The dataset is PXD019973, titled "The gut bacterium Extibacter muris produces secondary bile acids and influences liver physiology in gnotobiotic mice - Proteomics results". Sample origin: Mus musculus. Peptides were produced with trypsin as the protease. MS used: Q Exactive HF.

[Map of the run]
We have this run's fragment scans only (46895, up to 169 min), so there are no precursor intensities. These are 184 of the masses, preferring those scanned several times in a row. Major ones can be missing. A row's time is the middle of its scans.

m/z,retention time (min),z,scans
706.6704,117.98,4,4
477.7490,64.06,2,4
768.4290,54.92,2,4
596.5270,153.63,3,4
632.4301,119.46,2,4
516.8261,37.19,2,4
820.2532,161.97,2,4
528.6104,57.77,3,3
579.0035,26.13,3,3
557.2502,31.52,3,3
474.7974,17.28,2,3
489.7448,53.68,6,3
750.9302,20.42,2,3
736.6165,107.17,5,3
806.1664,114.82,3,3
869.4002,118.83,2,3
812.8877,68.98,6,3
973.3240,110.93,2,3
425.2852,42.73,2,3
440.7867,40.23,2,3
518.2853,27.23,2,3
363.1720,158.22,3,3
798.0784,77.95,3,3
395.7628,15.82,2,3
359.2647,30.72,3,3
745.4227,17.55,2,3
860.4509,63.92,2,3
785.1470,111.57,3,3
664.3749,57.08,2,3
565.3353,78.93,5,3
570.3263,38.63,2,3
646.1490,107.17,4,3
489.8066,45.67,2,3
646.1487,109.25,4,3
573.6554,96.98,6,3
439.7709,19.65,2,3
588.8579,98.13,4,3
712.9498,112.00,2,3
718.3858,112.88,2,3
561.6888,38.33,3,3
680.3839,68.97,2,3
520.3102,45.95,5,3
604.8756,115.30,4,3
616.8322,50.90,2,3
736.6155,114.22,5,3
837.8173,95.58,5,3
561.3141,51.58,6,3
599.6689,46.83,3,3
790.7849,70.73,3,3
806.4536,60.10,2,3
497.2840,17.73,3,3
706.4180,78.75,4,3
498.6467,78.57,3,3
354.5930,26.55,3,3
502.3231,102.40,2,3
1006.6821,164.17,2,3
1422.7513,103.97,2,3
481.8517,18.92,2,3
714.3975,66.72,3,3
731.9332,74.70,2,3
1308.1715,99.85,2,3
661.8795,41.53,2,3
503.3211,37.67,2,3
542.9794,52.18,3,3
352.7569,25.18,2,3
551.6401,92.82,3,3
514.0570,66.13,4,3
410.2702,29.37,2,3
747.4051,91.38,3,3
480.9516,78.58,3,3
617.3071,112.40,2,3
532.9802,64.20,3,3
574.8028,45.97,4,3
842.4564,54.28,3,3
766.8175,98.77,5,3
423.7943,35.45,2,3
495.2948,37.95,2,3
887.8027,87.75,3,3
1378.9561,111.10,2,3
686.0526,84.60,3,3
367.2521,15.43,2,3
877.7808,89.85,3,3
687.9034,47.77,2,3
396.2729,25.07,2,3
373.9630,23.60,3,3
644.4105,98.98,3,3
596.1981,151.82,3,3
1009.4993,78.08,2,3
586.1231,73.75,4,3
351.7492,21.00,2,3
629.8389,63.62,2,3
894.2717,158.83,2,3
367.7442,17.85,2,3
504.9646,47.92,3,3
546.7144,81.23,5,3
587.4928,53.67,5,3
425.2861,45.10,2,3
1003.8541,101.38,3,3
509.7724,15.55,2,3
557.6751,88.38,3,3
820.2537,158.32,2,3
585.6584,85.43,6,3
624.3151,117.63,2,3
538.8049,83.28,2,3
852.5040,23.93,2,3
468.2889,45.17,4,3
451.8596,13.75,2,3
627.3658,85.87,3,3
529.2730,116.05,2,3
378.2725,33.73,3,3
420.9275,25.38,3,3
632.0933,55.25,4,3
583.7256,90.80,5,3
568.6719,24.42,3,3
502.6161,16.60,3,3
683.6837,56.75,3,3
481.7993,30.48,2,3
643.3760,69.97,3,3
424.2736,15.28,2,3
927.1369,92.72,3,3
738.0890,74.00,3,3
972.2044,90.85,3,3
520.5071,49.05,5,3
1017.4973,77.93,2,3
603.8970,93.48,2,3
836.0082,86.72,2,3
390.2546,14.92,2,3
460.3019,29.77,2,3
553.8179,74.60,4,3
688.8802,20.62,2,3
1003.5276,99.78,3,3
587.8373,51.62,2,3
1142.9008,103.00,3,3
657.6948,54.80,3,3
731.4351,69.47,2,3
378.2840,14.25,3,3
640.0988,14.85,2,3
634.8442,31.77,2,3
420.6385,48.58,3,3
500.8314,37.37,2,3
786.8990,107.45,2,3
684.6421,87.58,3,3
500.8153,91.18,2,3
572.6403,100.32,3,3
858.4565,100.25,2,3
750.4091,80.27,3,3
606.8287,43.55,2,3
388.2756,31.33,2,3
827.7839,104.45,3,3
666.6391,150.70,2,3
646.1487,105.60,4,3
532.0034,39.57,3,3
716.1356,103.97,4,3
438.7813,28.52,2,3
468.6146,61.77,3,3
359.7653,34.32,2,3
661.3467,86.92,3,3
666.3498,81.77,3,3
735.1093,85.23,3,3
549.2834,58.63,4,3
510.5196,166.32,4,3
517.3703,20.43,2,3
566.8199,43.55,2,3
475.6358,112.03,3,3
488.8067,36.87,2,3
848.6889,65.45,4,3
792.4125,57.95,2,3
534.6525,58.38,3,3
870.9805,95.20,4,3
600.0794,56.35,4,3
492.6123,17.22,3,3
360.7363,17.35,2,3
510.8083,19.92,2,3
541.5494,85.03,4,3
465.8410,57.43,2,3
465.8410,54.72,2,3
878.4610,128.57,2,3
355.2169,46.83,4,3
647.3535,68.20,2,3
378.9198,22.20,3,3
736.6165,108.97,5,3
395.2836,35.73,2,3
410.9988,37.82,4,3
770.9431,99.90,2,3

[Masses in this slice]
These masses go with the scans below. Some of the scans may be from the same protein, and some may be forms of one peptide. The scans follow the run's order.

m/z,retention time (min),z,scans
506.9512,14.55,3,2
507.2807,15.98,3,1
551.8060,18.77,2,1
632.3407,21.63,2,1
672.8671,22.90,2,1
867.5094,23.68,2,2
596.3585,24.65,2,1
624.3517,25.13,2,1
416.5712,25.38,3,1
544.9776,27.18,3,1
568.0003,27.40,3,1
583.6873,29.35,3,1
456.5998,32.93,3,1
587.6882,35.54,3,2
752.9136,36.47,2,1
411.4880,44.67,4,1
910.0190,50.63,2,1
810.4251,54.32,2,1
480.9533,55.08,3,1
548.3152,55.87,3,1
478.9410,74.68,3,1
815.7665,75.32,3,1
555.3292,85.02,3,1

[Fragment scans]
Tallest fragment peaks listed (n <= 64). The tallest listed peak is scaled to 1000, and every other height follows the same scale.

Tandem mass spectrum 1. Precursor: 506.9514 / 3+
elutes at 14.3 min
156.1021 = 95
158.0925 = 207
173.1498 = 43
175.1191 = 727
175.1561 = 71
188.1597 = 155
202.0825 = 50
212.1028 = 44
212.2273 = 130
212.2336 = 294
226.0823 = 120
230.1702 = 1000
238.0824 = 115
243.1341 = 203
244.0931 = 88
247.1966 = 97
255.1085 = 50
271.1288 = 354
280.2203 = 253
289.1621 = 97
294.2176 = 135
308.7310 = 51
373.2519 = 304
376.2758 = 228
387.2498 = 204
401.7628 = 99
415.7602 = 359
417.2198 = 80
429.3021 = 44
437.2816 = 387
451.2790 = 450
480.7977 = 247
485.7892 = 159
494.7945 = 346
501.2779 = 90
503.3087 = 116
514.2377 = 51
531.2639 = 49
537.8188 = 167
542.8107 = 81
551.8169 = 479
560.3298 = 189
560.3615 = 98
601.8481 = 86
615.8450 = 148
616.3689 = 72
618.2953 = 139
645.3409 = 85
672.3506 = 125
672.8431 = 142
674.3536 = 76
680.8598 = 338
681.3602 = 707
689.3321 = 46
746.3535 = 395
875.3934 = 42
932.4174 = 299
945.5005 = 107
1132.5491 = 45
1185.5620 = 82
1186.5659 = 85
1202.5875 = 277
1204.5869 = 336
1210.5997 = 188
Peak labels: 175.1191 y1+, 289.1621 y2+, 417.2198 y3+, 531.2639 y4+, 618.2953 y5+, 689.3321 y6+, 746.3535 y7+, 875.3934 y8+, 932.4174 y9+, 294.2176 b1++, 387.2498 b3++, 415.7602 b4++, 451.2790 b5++, 494.7945 b6++, 551.8169 b7++, 615.8450 b8++, 158.0925 y1-NH3+, 514.2377 y4-NH3+, 485.7892 b6-H2O++, 542.8107 b7-H2O++, 501.2779 p-NH3+++, 226.0823 int(GEG-H2O), 244.0931 int(GEG), 230.1702 cleaved tag
Best match: [+229.1629]-K[+229.1629]GEGASNQNR (very high)
From: Ribosome-binding protein 1 (Rrbp1, Q99PL5)

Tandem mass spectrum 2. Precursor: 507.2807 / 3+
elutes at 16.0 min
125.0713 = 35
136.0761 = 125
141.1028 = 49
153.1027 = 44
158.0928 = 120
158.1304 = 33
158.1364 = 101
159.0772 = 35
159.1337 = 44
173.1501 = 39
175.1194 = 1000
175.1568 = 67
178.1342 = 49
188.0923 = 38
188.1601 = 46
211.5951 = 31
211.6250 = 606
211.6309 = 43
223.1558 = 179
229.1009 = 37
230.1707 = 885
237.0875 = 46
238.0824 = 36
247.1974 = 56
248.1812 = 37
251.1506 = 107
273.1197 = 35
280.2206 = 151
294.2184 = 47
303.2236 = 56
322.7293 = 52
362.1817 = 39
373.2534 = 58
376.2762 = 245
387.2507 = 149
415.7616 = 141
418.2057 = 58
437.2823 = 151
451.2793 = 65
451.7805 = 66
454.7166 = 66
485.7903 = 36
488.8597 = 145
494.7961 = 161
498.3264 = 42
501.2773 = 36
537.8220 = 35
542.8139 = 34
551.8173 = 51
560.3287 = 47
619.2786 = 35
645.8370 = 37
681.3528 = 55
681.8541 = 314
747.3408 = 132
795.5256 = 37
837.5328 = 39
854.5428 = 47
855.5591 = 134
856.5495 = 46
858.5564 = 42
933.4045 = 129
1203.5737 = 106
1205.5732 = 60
Compared with scan 1, the neutral mass is about 0.99 Da heavier. The peaks in common include scan 1's b1++, b3++, b4++, b5++, b6++, b7++ and y1+. Shifted by that mass: scan 1's y3+ to 418.2057, y5+ to 619.2786, y7+ to 747.3408, y9+ to 933.4045.
Peak labels: 175.1194 y1+, 418.2057 y3+, 619.2786 y5+, 747.3408 y7+, 933.4045 y9+, 294.2184 b1++, 322.7293 b2++, 387.2507 b3++, 415.7616 b4++, 451.2793 b5++, 494.7961 b6++, 551.8173 b7++, 158.0928 y1-NH3+, 273.1197 y2-NH3+, 485.7903 b6-H2O++, 542.8139 b7-H2O++, 501.2773 p-H2O+++, 230.1707 cleaved tag, 451.7805 b5++ iso1
Best match: [+229.1629]-K[+229.1629]GEGASNQN[+0.9840]R (very high)
From: Ribosome-binding protein 1 (Rrbp1, Q99PL5)

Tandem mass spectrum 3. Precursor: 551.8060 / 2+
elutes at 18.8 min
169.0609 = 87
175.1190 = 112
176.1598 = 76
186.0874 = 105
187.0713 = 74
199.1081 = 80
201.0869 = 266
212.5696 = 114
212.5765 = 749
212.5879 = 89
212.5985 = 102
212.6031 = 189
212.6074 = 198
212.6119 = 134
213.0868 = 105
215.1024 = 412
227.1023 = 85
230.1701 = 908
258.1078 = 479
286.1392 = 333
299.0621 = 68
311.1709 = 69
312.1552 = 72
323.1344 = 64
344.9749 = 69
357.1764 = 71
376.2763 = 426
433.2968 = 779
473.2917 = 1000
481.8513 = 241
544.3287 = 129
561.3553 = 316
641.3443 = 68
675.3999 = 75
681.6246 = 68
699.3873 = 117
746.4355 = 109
Peak labels: 376.2763 y1+, 433.2968 y2+, 561.3553 y3+, 675.3999 y4+, 746.4355 y5+, 215.1024 b2+, 286.1392 b3+, 357.1764 b4+, 544.3287 y3-NH3+, 258.1078 int(DAA), 230.1701 cleaved tag
Best match: VDAAANQGK[+229.1629] (very high)
From: Ribosome-binding protein 1 (Rrbp1, Q99PL5)

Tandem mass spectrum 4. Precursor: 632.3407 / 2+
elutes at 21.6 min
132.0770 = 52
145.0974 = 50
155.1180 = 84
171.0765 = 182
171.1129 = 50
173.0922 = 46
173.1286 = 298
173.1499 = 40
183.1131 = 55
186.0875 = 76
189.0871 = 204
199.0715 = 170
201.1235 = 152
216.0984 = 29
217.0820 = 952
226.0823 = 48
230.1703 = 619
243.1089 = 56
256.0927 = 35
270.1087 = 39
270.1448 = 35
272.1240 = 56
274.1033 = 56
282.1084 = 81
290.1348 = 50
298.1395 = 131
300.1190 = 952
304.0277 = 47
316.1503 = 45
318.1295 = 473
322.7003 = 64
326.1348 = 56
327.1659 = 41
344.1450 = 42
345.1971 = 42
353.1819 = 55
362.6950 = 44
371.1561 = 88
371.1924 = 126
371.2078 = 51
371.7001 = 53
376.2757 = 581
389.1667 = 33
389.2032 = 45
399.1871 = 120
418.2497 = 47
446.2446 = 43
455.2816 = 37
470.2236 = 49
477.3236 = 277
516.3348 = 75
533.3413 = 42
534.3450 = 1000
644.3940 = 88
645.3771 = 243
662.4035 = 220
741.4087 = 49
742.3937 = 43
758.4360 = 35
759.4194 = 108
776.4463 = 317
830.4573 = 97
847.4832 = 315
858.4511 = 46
Peak labels: 376.2757 y1+, 477.3236 y2+, 534.3450 y3+, 662.4035 y4+, 776.4463 y5+, 847.4832 y6+, 217.0820 b2+, 318.1295 b3+, 516.3348 y3-H2O+, 644.3940 y4-H2O+, 645.3771 y4-NH3+, 758.4360 y5-H2O+, 759.4194 y5-NH3+, 830.4573 y6-NH3+, 199.0715 b2-H2O+, 300.1190 b3-H2O+, 399.1871 b4-H2O+, 470.2236 b5-H2O+, 189.0871 a2+, 290.1348 a3+, 171.1129 int(VA), 173.1286 int(TV-CO), 183.1131 int(TV-H2O), 186.0875 int(AN), 201.1235 int(TV), 243.1089 int(NQ), 298.1395 int(DTV-H2O), 316.1503 int(DTV), 230.1703 cleaved tag
Best match: TDTVANQGTK[+229.1629] (very high)
From: Ribosome-binding protein 1 (Rrbp1, Q99PL5)

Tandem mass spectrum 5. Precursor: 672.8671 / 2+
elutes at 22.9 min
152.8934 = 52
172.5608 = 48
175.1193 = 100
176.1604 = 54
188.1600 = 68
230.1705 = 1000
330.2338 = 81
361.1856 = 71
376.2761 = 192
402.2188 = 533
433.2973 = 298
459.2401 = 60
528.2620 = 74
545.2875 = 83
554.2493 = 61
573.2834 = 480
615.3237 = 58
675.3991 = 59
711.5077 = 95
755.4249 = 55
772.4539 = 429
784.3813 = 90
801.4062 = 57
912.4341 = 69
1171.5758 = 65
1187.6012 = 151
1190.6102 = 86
Peak labels: 376.2761 y1+, 433.2973 y2+, 675.3991 y4+, 772.4539 y5+, 402.2188 b2+, 459.2401 b3+, 573.2834 b4+, 784.3813 b6+, 912.4341 b7+, 755.4249 y5-NH3+, 545.2875 a4+, 230.1705 cleaved tag
Best match: [+229.1629]-GDGNPNQGK[+229.1629] (very high)
From: Ribosome-binding protein 1 (Rrbp1, Q99PL5)

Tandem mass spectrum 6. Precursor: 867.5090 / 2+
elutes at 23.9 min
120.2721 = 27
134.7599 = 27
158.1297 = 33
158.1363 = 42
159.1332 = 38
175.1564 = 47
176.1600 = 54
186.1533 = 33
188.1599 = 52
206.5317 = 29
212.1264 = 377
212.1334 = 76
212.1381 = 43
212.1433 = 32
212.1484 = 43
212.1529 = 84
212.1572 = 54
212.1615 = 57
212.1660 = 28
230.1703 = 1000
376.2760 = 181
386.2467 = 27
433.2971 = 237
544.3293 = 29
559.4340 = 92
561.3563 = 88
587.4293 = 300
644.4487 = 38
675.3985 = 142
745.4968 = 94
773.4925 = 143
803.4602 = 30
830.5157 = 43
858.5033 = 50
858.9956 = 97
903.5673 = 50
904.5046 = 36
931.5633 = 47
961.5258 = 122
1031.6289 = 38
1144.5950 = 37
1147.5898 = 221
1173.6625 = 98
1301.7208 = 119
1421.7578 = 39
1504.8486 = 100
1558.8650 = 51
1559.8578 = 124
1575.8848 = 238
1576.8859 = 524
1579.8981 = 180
Peak labels: 376.2760 y1+, 433.2971 y2+, 561.3563 y3+, 675.3985 y4+, 803.4602 y5+, 904.5046 y6+, 961.5258 y7+, 1147.5898 y9+, 587.4293 b1+, 644.4487 b2+, 773.4925 b3+, 830.5157 b4+, 931.5633 b5+, 1173.6625 b7+, 1301.7208 b8+, 544.3293 y3-NH3+, 559.4340 a1+, 745.4968 a3+, 903.5673 a5+, 858.5033 p-H2O++, 858.9956 p-NH3++, 230.1703 cleaved tag
Best match: [+229.1629]-K[+229.1629]GEGTQNQGK[+229.1629] (very high)
From: Ribosome-binding protein 1 (Rrbp1, Q99PL5)

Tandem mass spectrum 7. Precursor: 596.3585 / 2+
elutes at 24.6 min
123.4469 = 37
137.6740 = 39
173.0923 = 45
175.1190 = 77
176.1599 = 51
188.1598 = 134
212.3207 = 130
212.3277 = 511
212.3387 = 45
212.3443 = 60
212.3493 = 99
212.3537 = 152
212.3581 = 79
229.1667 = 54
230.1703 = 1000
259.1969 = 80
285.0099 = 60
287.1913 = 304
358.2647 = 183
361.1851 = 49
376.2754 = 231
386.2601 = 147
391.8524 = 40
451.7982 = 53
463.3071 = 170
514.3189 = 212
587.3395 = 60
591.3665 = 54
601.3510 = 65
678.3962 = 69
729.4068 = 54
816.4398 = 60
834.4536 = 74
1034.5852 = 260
Peak labels: 376.2754 y1+, 463.3071 y2+, 591.3665 y3+, 678.3962 y4+, 287.1913 b1+, 386.2601 b2+, 514.3189 b3+, 601.3510 b4+, 729.4068 b5+, 816.4398 b6+, 259.1969 a1+, 358.2647 a2+, 230.1703 cleaved tag
Best match: [+229.1629]-GVQSQSK[+229.1629] (very high)
From: Ribosome-binding protein 1 (Rrbp1, Q99PL5)

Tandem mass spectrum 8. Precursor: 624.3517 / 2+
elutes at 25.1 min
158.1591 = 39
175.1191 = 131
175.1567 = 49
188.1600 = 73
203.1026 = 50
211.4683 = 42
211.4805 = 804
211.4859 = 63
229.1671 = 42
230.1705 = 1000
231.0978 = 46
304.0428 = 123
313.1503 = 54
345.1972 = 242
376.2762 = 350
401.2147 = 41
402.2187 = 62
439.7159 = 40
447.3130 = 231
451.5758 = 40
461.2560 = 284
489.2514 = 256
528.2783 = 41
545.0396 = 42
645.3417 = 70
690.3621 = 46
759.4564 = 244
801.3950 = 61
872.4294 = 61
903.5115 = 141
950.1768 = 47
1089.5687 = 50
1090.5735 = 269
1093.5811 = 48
Peak labels: 376.2762 y1+, 447.3130 y2+, 759.4564 y5+, 903.5115 y7+, 345.1972 b1+, 402.2187 b2+, 489.2514 b3+, 801.3950 b6+, 872.4294 b7+, 461.2560 a3+, 313.1503 int(PSQ), 230.1705 cleaved tag
Best match: [+229.1629]-DGSPSQAK[+229.1629] (very high)
From: Ribosome-binding protein 1 (Rrbp1, Q99PL5)

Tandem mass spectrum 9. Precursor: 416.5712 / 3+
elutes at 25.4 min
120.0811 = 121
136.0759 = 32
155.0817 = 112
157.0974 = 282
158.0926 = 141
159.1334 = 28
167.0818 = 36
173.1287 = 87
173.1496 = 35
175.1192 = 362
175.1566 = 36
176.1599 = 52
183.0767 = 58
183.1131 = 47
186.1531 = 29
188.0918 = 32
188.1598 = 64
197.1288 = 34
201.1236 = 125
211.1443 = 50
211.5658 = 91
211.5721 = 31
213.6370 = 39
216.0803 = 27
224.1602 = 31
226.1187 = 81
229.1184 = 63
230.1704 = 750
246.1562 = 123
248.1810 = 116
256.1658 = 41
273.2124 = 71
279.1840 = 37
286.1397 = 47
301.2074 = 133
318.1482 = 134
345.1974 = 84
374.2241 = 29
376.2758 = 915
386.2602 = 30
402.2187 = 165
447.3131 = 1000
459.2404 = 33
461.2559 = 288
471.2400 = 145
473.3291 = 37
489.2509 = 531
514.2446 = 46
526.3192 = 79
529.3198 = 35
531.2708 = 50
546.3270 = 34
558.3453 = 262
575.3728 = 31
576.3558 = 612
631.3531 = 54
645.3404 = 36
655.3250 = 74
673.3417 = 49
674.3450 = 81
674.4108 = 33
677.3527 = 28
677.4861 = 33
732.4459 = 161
Same neutral mass as scan 8, in a different charge state and at about the same time. Recurring here: that scan's b1+, b2+, b3+, y1+ and y2+.
Peak labels: 376.2758 y1+, 447.3131 y2+, 224.1602 y2++, 575.3728 y3+, 345.1974 b1+, 402.2187 b2+, 489.2509 b3+, 673.3417 b5+, 558.3453 y3-NH3+, 471.2400 b3-H2O+, 655.3250 b5-H2O+, 374.2241 a2+, 461.2559 a3+, 645.3404 a5+, 230.1704 cleaved tag
Best match: [+229.1629]-DGSPSQAK[+229.1629] (very high)
From: Ribosome-binding protein 1 (Rrbp1, Q99PL5)

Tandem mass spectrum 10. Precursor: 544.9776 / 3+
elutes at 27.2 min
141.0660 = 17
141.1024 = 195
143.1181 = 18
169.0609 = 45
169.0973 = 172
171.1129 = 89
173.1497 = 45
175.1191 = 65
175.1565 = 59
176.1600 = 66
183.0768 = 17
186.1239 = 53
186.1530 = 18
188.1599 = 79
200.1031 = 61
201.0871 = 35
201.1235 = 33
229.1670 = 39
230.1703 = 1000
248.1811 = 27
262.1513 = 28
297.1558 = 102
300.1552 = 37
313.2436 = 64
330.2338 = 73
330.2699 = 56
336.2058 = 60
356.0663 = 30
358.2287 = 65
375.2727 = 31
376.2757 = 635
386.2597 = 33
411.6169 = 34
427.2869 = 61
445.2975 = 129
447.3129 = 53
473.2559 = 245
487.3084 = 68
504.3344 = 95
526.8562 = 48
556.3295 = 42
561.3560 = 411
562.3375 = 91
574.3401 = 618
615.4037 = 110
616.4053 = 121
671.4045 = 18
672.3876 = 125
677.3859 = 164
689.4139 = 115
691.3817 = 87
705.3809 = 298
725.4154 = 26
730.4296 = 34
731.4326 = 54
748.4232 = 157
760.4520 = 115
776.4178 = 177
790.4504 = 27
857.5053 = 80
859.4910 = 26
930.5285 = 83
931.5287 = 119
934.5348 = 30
Peak labels: 376.2757 y1+, 504.3344 y2+, 561.3560 y3+, 689.4139 y4+, 760.4520 y5+, 857.5053 y6+, 445.2975 b2+, 574.3401 b3+, 705.3809 b4+, 776.4178 b5+, 487.3084 y2-NH3+, 671.4045 y4-H2O+, 672.3876 y4-NH3+, 427.2869 b2-H2O+, 556.3295 b3-H2O+, 330.2699 a1+, 677.3859 a4+, 748.4232 a5+, 141.1024 int(AP-CO), 169.0973 int(AP), 200.1031 int(AQ), 297.1558 int(PAQ), 230.1703 cleaved tag
Best match: K[+229.1629]SEMAPAQGQK[+229.1629] (very high)
From: Ribosome-binding protein 1 (Rrbp1, Q99PL5)

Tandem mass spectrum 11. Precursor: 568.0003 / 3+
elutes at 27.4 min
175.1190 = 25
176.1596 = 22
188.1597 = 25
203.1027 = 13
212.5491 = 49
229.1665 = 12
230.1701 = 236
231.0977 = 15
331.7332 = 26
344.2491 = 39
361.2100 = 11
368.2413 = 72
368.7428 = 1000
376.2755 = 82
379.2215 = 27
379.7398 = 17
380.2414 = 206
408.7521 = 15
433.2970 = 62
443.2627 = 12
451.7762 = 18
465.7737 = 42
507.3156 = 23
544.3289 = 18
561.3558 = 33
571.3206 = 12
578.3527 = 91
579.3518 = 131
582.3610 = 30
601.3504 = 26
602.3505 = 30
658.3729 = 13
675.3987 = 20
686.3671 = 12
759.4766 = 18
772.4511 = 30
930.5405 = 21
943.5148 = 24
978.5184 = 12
Compared with scan 5, this peptide measures about 357.26 Da heavier. Recurring here: scan 5's y1+, y2+, y4+ and y5+. Moved by the same mass: that scan's b2+ to 759.4766 (b3+ here), b4+ to 930.5405 (b5+ here).
Peak labels: 376.2755 y1+, 433.2970 y2+, 561.3558 y3+, 675.3987 y4+, 772.4511 y5+, 943.5148 y7+, 759.4766 b3+, 380.2414 b3++, 408.7521 b4++, 930.5405 b5+, 465.7737 b5++, 571.3206 b7++, 544.3289 y3-NH3+, 658.3729 y4-NH3+, 230.1701 cleaved tag
Best match: [+229.1629]-K[+229.1629]GDGNPNQGK[+229.1629] (very high)
From: Ribosome-binding protein 1 (Rrbp1, Q99PL5)

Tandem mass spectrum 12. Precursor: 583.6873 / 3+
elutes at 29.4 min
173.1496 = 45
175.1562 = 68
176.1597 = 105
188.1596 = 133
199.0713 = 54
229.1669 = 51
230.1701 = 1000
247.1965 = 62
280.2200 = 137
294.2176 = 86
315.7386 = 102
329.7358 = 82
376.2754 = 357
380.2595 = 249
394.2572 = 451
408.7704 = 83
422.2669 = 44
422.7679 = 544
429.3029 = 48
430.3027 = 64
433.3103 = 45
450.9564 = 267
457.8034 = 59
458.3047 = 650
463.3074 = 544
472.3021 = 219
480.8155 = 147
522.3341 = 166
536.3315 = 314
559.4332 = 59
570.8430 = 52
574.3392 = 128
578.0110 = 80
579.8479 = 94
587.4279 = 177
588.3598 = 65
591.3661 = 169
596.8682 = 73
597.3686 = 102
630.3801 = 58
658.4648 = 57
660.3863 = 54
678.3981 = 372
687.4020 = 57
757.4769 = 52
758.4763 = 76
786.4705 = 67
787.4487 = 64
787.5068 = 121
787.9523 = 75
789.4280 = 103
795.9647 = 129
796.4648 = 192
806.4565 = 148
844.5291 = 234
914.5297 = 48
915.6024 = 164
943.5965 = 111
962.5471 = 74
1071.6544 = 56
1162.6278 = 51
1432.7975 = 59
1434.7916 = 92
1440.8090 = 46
Compared with scan 7, this peptide measures about 557.34 Da heavier. Recurring here: that scan's y1+, y2+, y3+ and y4+. Moved by the same mass: that scan's b1+ to 844.5291 (b4+ here), b2+ to 943.5965 (b5+ here), b3+ to 1071.6544 (b6+ here).
Peak labels: 376.2754 y1+, 463.3074 y2+, 591.3661 y3+, 678.3981 y4+, 806.4565 y5+, 962.5471 y7+, 1162.6278 y9+, 587.4279 b1+, 294.2176 b1++, 658.4648 b2+, 329.7358 b2++, 787.5068 b3+, 394.2572 b3++, 844.5291 b4+, 422.7679 b4++, 943.5965 b5+, 472.3021 b5++, 1071.6544 b6+, 536.3315 b6++, 579.8479 b7++, 574.3392 y3-NH3+, 660.3863 y4-H2O+, 789.4280 y5-NH3+, 570.8430 b7-H2O++, 559.4332 a1+, 915.6024 a5+, 578.0110 p-NH3+++, 230.1701 cleaved tag
Best match: [+229.1629]-K[+229.1629]AEGVQSQSK[+229.1629] (very high)
From: Ribosome-binding protein 1 (Rrbp1, Q99PL5)

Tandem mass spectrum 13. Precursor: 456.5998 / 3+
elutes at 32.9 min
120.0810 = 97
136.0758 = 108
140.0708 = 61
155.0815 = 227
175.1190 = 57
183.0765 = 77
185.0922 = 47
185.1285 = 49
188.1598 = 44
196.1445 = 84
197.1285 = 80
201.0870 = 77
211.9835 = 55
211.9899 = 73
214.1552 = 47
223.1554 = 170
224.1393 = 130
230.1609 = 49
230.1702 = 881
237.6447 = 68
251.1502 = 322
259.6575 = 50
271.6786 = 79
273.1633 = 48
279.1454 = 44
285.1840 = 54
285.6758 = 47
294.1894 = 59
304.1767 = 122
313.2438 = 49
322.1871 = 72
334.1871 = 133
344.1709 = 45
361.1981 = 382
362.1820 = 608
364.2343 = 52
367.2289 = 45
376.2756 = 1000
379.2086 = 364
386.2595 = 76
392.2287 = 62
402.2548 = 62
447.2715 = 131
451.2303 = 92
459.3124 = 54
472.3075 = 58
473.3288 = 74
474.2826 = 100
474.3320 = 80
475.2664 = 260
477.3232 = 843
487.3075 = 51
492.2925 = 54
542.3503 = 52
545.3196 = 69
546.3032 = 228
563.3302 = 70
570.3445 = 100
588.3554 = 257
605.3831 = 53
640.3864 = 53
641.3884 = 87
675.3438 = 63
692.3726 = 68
Peak labels: 376.2756 y1+, 477.3232 y2+, 605.3831 y3+, 379.2086 b3+, 492.2925 b4+, 563.3302 b5+, 692.3726 b6+, 459.3124 y2-H2O+, 230.1609 y2-H2O++, 588.3554 y3-NH3+, 294.1894 y3-H2O++, 224.1393 b2-H2O+, 361.1981 b3-H2O+, 362.1820 b3-NH3+, 474.2826 b4-H2O+, 475.2664 b4-NH3+, 237.6447 b4-H2O++, 545.3196 b5-H2O+, 546.3032 b5-NH3+, 273.1633 b5-H2O++, 675.3438 b6-NH3+, 214.1552 a2+, 183.0765 int(AE-H2O), 185.1285 int(LA), 201.0870 int(AE), 223.1554 int(LH-CO), 251.1502 int(LH), 322.1871 int(HLA), 364.2343 int(LHL), 451.2303 int(HLAE), 230.1702 cleaved tag
Best match: QLHLAEAQTK[+229.1629] (very high)
From: Ribosome-binding protein 1 (Rrbp1, Q99PL5)

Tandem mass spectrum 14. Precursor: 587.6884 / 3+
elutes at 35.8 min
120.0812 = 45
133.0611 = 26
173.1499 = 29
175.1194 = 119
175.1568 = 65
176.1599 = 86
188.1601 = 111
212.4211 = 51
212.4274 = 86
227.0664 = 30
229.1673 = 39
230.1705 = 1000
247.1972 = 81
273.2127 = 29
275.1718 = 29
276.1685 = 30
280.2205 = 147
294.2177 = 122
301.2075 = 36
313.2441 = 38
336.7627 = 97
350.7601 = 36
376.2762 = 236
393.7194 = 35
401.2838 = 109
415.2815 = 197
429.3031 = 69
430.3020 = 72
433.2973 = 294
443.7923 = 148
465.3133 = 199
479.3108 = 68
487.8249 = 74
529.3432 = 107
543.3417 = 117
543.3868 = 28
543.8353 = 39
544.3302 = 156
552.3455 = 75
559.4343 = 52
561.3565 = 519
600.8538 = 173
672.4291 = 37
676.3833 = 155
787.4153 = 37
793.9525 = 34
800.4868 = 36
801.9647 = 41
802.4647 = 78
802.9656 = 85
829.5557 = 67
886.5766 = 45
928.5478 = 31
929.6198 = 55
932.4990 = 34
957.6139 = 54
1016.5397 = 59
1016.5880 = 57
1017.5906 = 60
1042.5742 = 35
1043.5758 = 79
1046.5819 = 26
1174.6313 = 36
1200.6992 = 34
Peak labels: 376.2762 y1+, 433.2973 y2+, 561.3565 y3+, 676.3833 y4+, 932.4990 y7+, 1174.6313 y9+, 294.2177 b1++, 350.7601 b2++, 829.5557 b3+, 415.2815 b3++, 886.5766 b4+, 443.7923 b4++, 957.6139 b5+, 479.3108 b5++, 543.3417 b6++, 1200.6992 b7+, 600.8538 b7++, 544.3302 y3-NH3+, 787.4153 y5-NH3+, 559.4343 a1+, 929.6198 a5+, 230.1705 cleaved tag
Best match: [+229.1629]-K[+229.1629]IEGAQN[+0.9840]QGK[+229.1629] (very high)
From: Ribosome-binding protein 1 (Rrbp1, Q99PL5)

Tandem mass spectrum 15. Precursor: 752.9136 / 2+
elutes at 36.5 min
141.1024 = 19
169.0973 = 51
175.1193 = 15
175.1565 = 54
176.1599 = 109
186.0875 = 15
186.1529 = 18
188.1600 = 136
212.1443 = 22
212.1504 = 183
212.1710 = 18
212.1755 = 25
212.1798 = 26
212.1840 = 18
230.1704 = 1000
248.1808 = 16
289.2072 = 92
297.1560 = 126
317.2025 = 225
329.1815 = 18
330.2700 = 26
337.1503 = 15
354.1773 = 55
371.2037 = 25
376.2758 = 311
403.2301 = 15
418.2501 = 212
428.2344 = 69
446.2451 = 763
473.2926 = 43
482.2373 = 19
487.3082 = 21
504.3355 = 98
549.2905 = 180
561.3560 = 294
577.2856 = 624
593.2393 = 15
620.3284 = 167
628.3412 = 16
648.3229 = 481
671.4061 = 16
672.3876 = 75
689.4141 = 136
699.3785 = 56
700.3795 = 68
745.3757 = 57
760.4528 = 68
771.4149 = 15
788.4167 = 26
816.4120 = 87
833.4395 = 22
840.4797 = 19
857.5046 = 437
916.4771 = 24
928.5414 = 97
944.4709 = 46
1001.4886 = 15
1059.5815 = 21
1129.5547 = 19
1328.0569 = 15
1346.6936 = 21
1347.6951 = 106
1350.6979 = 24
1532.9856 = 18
Compared with scan 10, this peptide measures about 128.10 Da lighter. Recurring here: that scan's y1+, y2+, y3+, y4+, y5+ and y6+. Moved by the same mass: scan 10's b2+ to 317.2025 (b1+ here), b3+ to 446.2451 (b2+ here), b4+ to 577.2856 (b3+ here), b5+ to 648.3229 (b4+ here).
Peak labels: 376.2758 y1+, 504.3355 y2+, 561.3560 y3+, 689.4141 y4+, 760.4528 y5+, 857.5046 y6+, 928.5414 y7+, 1059.5815 y8+, 317.2025 b1+, 446.2451 b2+, 577.2856 b3+, 648.3229 b4+, 745.3757 b5+, 816.4120 b6+, 944.4709 b7+, 1001.4886 b8+, 1129.5547 b9+, 487.3082 y2-NH3+, 671.4061 y4-H2O+, 672.3876 y4-NH3+, 840.4797 y6-NH3+, 428.2344 b2-H2O+, 289.2072 a1+, 418.2501 a2+, 549.2905 a3+, 620.3284 a4+, 788.4167 a6+, 916.4771 a7+, 141.1024 int(AP-CO), 169.0973 int(AP), 186.0875 int(QG), 297.1560 int(PAQ), 354.1773 int(PAQG), 482.2373 int(PAQGQ), 230.1704 cleaved tag
Best match: [+229.1629]-SEMAPAQGQK[+229.1629] (very high)
From: Ribosome-binding protein 1 (Rrbp1, Q99PL5)

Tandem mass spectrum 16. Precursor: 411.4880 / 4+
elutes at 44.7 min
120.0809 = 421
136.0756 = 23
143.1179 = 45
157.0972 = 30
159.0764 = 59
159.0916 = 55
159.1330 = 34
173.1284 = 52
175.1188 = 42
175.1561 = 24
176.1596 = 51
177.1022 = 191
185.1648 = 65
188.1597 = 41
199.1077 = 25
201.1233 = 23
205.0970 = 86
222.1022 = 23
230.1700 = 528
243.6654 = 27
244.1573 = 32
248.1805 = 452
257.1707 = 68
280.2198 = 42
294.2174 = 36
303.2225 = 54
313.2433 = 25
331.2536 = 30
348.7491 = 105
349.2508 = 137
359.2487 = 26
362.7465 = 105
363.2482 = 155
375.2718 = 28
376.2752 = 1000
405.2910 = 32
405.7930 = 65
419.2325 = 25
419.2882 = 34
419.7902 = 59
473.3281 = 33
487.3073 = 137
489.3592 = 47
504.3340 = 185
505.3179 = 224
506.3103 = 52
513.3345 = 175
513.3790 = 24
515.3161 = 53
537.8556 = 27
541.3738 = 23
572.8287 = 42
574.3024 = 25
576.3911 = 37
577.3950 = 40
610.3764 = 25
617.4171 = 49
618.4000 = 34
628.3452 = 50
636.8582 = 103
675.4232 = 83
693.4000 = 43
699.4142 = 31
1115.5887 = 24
Peak labels: 376.2752 y1+, 513.3345 y2+, 257.1707 y2++, 699.4142 y3+, 487.3073 b3+, 359.2487 y1-NH3+, 303.2225 a1+, 159.0916 immonium W, 230.1700 cleaved tag
Best match: [+229.1629]-TGVIQDTWHK[+229.1629] (very high)
From: Ribosome-binding protein 1 (Rrbp1, Q99PL5)

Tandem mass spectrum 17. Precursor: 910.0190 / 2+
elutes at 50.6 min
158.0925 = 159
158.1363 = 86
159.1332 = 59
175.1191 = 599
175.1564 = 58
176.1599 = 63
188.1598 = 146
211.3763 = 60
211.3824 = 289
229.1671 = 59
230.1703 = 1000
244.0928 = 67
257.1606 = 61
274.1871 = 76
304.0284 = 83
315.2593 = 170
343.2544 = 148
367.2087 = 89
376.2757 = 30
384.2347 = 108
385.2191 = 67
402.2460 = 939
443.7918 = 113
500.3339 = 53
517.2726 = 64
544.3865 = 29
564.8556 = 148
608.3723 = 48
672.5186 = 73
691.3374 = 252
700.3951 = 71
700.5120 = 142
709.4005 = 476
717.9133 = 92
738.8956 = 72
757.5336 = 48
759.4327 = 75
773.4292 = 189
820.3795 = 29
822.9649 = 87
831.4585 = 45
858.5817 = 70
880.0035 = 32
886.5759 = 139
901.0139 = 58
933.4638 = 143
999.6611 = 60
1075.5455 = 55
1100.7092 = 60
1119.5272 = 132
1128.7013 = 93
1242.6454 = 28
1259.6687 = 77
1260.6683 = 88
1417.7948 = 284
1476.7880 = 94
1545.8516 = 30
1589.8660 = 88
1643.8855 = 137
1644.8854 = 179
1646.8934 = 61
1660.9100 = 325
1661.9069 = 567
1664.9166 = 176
Peak labels: 175.1191 y1+, 274.1871 y2+, 402.2460 y3+, 517.2726 y4+, 691.3374 y6+, 820.3795 y7+, 933.4638 y8+, 1119.5272 y10+, 1476.7880 y11+, 738.8956 y11++, 343.2544 b1+, 700.5120 b2+, 757.5336 b3+, 886.5759 b4+, 999.6611 b5+, 1128.7013 b6+, 564.8556 b6++, 608.3723 b7++, 1417.7948 b9+, 709.4005 b9++, 1545.8516 b10+, 773.4292 b10++, 822.9649 b11++, 158.0925 y1-NH3+, 257.1606 y2-NH3+, 384.2347 y3-H2O+, 385.2191 y3-NH3+, 700.3951 b9-H2O++, 315.2593 a1+, 672.5186 a2+, 858.5817 a4+, 1100.7092 a6+, 901.0139 p-H2O++, 244.0928 int(DQ), 230.1703 cleaved tag
Best match: [+229.1629]-LK[+229.1629]GELESSDQVR (very high)
From: Ribosome-binding protein 1 (Rrbp1, Q99PL5)

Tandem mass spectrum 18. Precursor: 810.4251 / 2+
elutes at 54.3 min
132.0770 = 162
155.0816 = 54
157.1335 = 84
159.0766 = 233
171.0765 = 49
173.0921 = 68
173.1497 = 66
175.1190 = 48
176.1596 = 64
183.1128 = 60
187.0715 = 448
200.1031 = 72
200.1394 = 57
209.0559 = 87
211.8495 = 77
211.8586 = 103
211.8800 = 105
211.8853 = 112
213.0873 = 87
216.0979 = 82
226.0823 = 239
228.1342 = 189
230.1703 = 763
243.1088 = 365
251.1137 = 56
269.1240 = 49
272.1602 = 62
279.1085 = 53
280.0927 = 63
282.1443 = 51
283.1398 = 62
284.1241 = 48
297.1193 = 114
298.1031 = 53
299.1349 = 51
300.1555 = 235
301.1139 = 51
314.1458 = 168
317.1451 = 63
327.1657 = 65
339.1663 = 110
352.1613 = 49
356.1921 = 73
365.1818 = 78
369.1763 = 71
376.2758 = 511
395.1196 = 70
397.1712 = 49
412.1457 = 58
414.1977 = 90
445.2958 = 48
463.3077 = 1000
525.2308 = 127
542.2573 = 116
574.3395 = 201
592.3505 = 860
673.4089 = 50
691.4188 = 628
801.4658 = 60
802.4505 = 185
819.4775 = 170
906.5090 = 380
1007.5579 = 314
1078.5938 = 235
Peak labels: 376.2758 y1+, 463.3077 y2+, 592.3505 y3+, 691.4188 y4+, 819.4775 y5+, 906.5090 y6+, 1007.5579 y7+, 1078.5938 y8+, 187.0715 b2+, 300.1555 b3+, 414.1977 b4+, 542.2573 b5+, 445.2958 y2-H2O+, 574.3395 y3-H2O+, 673.4089 y4-H2O+, 801.4658 y5-H2O+, 802.4505 y5-NH3+, 282.1443 b3-H2O+, 397.1712 b4-NH3+, 525.2308 b5-NH3+, 159.0766 a2+, 272.1602 a3+, 155.0816 int(AT-H2O), 173.0921 int(AT), 200.1031 int(QA), 200.1394 int(LN-CO), 216.0979 int(SQ), 228.1342 int(LN), 243.1088 int(NQ), 299.1349 int(TSQ-H2O), 314.1458 int(NQA), 317.1451 int(TSQ), 356.1921 int(LNQ), 230.1703 cleaved tag
Best match: DALNQATSQVESK[+229.1629] (very high)
From: Ribosome-binding protein 1 (Rrbp1, Q99PL5)

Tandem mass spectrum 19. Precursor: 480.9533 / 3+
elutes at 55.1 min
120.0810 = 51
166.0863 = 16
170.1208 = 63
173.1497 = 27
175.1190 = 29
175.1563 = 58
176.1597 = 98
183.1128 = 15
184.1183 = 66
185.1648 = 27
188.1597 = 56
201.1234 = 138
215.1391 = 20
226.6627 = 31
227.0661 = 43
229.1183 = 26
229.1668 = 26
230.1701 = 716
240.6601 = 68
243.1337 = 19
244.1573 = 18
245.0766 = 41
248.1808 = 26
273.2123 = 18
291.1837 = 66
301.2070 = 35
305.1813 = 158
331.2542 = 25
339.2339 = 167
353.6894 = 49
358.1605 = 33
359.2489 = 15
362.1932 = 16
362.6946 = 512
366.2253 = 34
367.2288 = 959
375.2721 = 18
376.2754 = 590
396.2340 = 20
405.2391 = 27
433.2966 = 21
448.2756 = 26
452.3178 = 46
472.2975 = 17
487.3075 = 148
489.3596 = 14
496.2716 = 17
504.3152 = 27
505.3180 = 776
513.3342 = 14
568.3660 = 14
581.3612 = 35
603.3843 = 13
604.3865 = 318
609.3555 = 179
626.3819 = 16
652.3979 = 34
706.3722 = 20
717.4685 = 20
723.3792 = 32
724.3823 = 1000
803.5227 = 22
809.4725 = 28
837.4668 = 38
Peak labels: 376.2754 y1+, 505.3180 y2+, 604.3865 y3+, 717.4685 y4+, 367.2288 b1+, 184.1183 b1++, 240.6601 b2++, 609.3555 b3+, 305.1813 b3++, 724.3823 b4+, 362.6946 b4++, 837.4668 b5+, 359.2489 y1-NH3+, 487.3075 y2-H2O+, 244.1573 y2-H2O++, 706.3722 b4-H2O+, 353.6894 b4-H2O++, 339.2339 a1+, 452.3178 a2+, 581.3612 a3+, 809.4725 a5+, 201.1234 int(DI-CO), 215.1391 int(LE-CO), 227.0661 int(ED-H2O), 229.1183 int(DI), 243.1337 int(LE), 245.0766 int(ED), 358.1605 int(LED), 230.1701 cleaved tag
Best match: [+229.1629]-HLEDIVEK[+229.1629] (very high)
From: Ribosome-binding protein 1 (Rrbp1, Q99PL5)

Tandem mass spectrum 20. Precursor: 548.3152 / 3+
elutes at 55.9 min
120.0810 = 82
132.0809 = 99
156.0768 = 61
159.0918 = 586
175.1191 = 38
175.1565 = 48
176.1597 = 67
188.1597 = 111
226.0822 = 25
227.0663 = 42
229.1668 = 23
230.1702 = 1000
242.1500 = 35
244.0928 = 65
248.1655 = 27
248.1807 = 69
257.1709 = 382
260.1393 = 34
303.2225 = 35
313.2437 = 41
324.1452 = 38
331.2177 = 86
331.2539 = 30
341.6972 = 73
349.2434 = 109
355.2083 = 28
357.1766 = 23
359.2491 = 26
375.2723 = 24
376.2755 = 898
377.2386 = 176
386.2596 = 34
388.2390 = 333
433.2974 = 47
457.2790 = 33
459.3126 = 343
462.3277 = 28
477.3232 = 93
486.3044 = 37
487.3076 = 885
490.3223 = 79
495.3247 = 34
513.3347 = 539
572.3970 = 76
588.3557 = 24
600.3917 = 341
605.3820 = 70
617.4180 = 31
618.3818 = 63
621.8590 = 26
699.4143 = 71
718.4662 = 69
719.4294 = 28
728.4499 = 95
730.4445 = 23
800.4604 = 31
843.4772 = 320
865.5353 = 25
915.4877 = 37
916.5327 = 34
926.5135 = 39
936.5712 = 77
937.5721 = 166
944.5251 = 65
Same neutral mass as scan 16, at another charge, but 11 min later. Recurring here: scan 16's b3+, y1+, y2+, y2++ and y3+.
Peak labels: 376.2755 y1+, 513.3347 y2+, 257.1709 y2++, 699.4143 y3+, 800.4604 y4+, 915.4877 y5+, 331.2177 b1+, 388.2390 b2+, 487.3076 b3+, 600.3917 b4+, 728.4499 b5+, 843.4772 b6+, 944.5251 b7+, 359.2491 y1-NH3+, 495.3247 y2-H2O+, 341.6972 y3-NH3++, 926.5135 b7-H2O+, 303.2225 a1+, 459.3126 a3+, 572.3970 a4+, 916.5327 a7+, 242.1500 int(IQ), 244.0928 int(QD), 324.1452 int(WH), 357.1766 int(IQD), 159.0918 immonium W, 230.1702 cleaved tag
Best match: [+229.1629]-TGVIQDTWHK[+229.1629] (very high)
From: Ribosome-binding protein 1 (Rrbp1, Q99PL5)

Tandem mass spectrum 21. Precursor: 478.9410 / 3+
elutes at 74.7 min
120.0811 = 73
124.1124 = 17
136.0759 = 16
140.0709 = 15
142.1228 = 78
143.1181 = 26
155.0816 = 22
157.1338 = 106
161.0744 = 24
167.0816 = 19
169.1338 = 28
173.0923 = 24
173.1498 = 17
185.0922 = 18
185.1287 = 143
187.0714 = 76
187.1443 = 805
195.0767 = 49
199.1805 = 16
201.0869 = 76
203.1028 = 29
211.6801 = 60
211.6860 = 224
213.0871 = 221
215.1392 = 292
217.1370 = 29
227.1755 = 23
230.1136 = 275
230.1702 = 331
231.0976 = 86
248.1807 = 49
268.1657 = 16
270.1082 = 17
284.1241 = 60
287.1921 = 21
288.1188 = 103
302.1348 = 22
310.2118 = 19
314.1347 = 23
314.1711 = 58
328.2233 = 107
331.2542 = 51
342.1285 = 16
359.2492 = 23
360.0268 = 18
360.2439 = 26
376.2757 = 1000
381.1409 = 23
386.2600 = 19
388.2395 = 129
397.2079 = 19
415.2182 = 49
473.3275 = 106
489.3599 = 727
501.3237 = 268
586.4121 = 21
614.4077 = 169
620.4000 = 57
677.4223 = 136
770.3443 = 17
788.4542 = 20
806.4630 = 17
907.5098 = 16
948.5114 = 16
Peak labels: 376.2757 y1+, 489.3599 y2+, 620.4000 y3+, 677.4223 y4+, 806.4630 y5+, 907.5098 y6+, 215.1392 b2+, 328.2233 b3+, 359.2492 y1-NH3+, 788.4542 y5-H2O+, 310.2118 b3-H2O+, 187.1443 a2+, 157.1338 int(LA-CO), 173.0923 int(AE-CO), 185.1287 int(LA), 187.0714 int(EG), 199.1805 int(IL-CO), 201.0869 int(AE), 203.1028 int(ET-CO), 213.0871 int(ET-H2O), 227.1755 int(IL), 231.0976 int(ET), 270.1082 int(TEG-H2O), 284.1241 int(AET-H2O), 288.1188 int(TEG), 302.1348 int(AET), 314.1711 int(LAE), 415.2182 int(LAET), 230.1702 cleaved tag
Best match: TILAETEGMLK[+229.1629] (very high)
From: Ribosome-binding protein 1 (Rrbp1, Q99PL5)

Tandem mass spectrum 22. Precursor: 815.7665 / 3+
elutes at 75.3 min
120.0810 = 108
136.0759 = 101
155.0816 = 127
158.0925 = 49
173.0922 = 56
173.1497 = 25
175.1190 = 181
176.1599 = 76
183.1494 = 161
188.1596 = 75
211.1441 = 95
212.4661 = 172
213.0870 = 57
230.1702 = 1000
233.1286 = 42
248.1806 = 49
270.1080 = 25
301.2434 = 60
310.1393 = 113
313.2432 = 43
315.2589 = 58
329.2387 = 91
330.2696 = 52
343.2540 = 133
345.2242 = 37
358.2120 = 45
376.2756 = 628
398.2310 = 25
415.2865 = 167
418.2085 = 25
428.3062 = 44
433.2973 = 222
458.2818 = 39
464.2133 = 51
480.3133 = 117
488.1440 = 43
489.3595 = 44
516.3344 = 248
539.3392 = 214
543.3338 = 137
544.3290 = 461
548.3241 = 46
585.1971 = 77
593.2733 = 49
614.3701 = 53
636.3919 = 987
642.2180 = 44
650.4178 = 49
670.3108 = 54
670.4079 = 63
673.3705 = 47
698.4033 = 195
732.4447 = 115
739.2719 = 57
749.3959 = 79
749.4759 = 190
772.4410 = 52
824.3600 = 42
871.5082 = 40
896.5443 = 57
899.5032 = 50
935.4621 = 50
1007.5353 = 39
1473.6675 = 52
Peak labels: 376.2756 y1+, 539.3392 y2+, 636.3919 y3+, 749.4759 y4+, 896.5443 y5+, 415.2865 b2+, 544.3290 b3+, 698.4033 b5+, 398.2310 b6++, 1007.5353 b8+, 670.3108 b11++, 732.4447 y4-NH3+, 330.2696 a1+, 516.3344 a3+, 670.4079 a5+, 155.0816 int(PG), 183.1494 int(PL-CO), 211.1441 int(PL), 213.0870 int(PD), 270.1080 int(DGP), 310.1393 int(PPD), 358.2120 int(PLF), 464.2133 int(PGPPD), 488.1440 int(PDC[+57.0215]D), 585.1971 int(PPDC[+57.0215]D), 642.2180 int(PPDC[+57.0215]DG), 120.0810 immonium F, 136.0759 immonium Y, 230.1702 cleaved tag
Best match: K[+229.1629]GEPGPPDC[+57.0215]DGPLFLPYK[+229.1629] (high)
From: Ribosome-binding protein 1 (Rrbp1, Q99PL5)

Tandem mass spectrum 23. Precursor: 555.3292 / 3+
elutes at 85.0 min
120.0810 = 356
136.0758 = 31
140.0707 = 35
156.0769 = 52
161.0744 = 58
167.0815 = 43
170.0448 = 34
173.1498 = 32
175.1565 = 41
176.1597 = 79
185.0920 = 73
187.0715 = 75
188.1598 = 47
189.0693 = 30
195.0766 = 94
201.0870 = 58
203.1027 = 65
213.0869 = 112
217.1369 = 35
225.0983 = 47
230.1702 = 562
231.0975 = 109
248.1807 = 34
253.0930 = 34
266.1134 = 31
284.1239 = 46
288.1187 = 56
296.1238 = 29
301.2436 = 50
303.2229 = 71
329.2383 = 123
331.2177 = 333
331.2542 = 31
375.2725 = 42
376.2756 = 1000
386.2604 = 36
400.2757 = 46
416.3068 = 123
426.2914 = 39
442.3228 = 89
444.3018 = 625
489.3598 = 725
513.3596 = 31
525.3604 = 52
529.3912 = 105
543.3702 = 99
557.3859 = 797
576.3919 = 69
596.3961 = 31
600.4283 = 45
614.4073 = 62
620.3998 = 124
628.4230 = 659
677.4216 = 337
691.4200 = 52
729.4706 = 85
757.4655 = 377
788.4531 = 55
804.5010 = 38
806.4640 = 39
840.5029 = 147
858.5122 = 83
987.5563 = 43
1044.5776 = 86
Compared with scan 21, the neutral mass is about 229.16 Da heavier. The peaks in common include that scan's y1+, y2+, y3+, y4+ and y5+. Moved by the same mass: scan 21's b2+ to 444.3018, b3+ to 557.3859.
Peak labels: 376.2756 y1+, 489.3598 y2+, 620.3998 y3+, 677.4216 y4+, 806.4640 y5+, 331.2177 b1+, 444.3018 b2+, 557.3859 b3+, 628.4230 b4+, 757.4655 b5+, 858.5122 b6+, 987.5563 b7+, 1044.5776 b8+, 788.4531 y5-H2O+, 426.2914 b2-H2O+, 840.5029 b6-H2O+, 303.2229 a1+, 416.3068 a2+, 529.3912 a3+, 600.4283 a4+, 729.4706 a5+, 161.0744 int(GM-CO), 187.0715 int(EG), 189.0693 int(GM), 201.0870 int(AE), 203.1027 int(ET-CO), 213.0869 int(ET-H2O), 231.0975 int(ET), 288.1187 int(TEG), 230.1702 cleaved tag
Best match: [+229.1629]-TILAETEGMLK[+229.1629] (very high)
From: Ribosome-binding protein 1 (Rrbp1, Q99PL5)

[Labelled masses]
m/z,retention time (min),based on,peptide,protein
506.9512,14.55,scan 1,[+229.1629]-K[+229.1629]GEGASNQNR,Rrbp1
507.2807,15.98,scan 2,[+229.1629]-K[+229.1629]GEGASNQN[+0.9840]R,Rrbp1
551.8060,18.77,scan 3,VDAAANQGK[+229.1629],Rrbp1
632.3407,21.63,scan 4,TDTVANQGTK[+229.1629],Rrbp1
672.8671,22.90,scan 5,[+229.1629]-GDGNPNQGK[+229.1629],Rrbp1
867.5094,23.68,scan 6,[+229.1629]-K[+229.1629]GEGTQNQGK[+229.1629],Rrbp1
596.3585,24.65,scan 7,[+229.1629]-GVQSQSK[+229.1629],Rrbp1
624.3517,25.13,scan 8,[+229.1629]-DGSPSQAK[+229.1629],Rrbp1
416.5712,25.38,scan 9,[+229.1629]-DGSPSQAK[+229.1629],Rrbp1
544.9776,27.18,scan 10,K[+229.1629]SEMAPAQGQK[+229.1629],Rrbp1
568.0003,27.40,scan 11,[+229.1629]-K[+229.1629]GDGNPNQGK[+229.1629],Rrbp1
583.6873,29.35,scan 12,[+229.1629]-K[+229.1629]AEGVQSQSK[+229.1629],Rrbp1
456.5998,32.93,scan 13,QLHLAEAQTK[+229.1629],Rrbp1
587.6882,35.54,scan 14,[+229.1629]-K[+229.1629]IEGAQN[+0.9840]QGK[+229.1629],Rrbp1
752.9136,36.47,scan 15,[+229.1629]-SEMAPAQGQK[+229.1629],Rrbp1
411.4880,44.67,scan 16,[+229.1629]-TGVIQDTWHK[+229.1629],Rrbp1
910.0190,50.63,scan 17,[+229.1629]-LK[+229.1629]GELESSDQVR,Rrbp1
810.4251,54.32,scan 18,DALNQATSQVESK[+229.1629],Rrbp1
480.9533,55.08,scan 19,[+229.1629]-HLEDIVEK[+229.1629],Rrbp1
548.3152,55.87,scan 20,[+229.1629]-TGVIQDTWHK[+229.1629],Rrbp1
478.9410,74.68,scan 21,TILAETEGMLK[+229.1629],Rrbp1
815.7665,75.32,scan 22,K[+229.1629]GEPGPPDC[+57.0215]DGPLFLPYK[+229.1629],Rrbp1
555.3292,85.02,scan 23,[+229.1629]-TILAETEGMLK[+229.1629],Rrbp1

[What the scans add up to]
- Scans 1, 2, 3, 4, 5, 6, 7, 8, 9, 10, 11, 12, 13, 14, 15, 16, 17, 18, 19, 20, 21, 22 and 23: 19 peptides of Ribosome-binding protein 1 (Rrbp1, Q99PL5). These scans cover residues 431-440, 702-741, 743-752, 784-791, 793-812, 837-854, 881-890, 1010-1022, 1255-1264, 1332-1342 and 1375-1394 of its 1605 residues.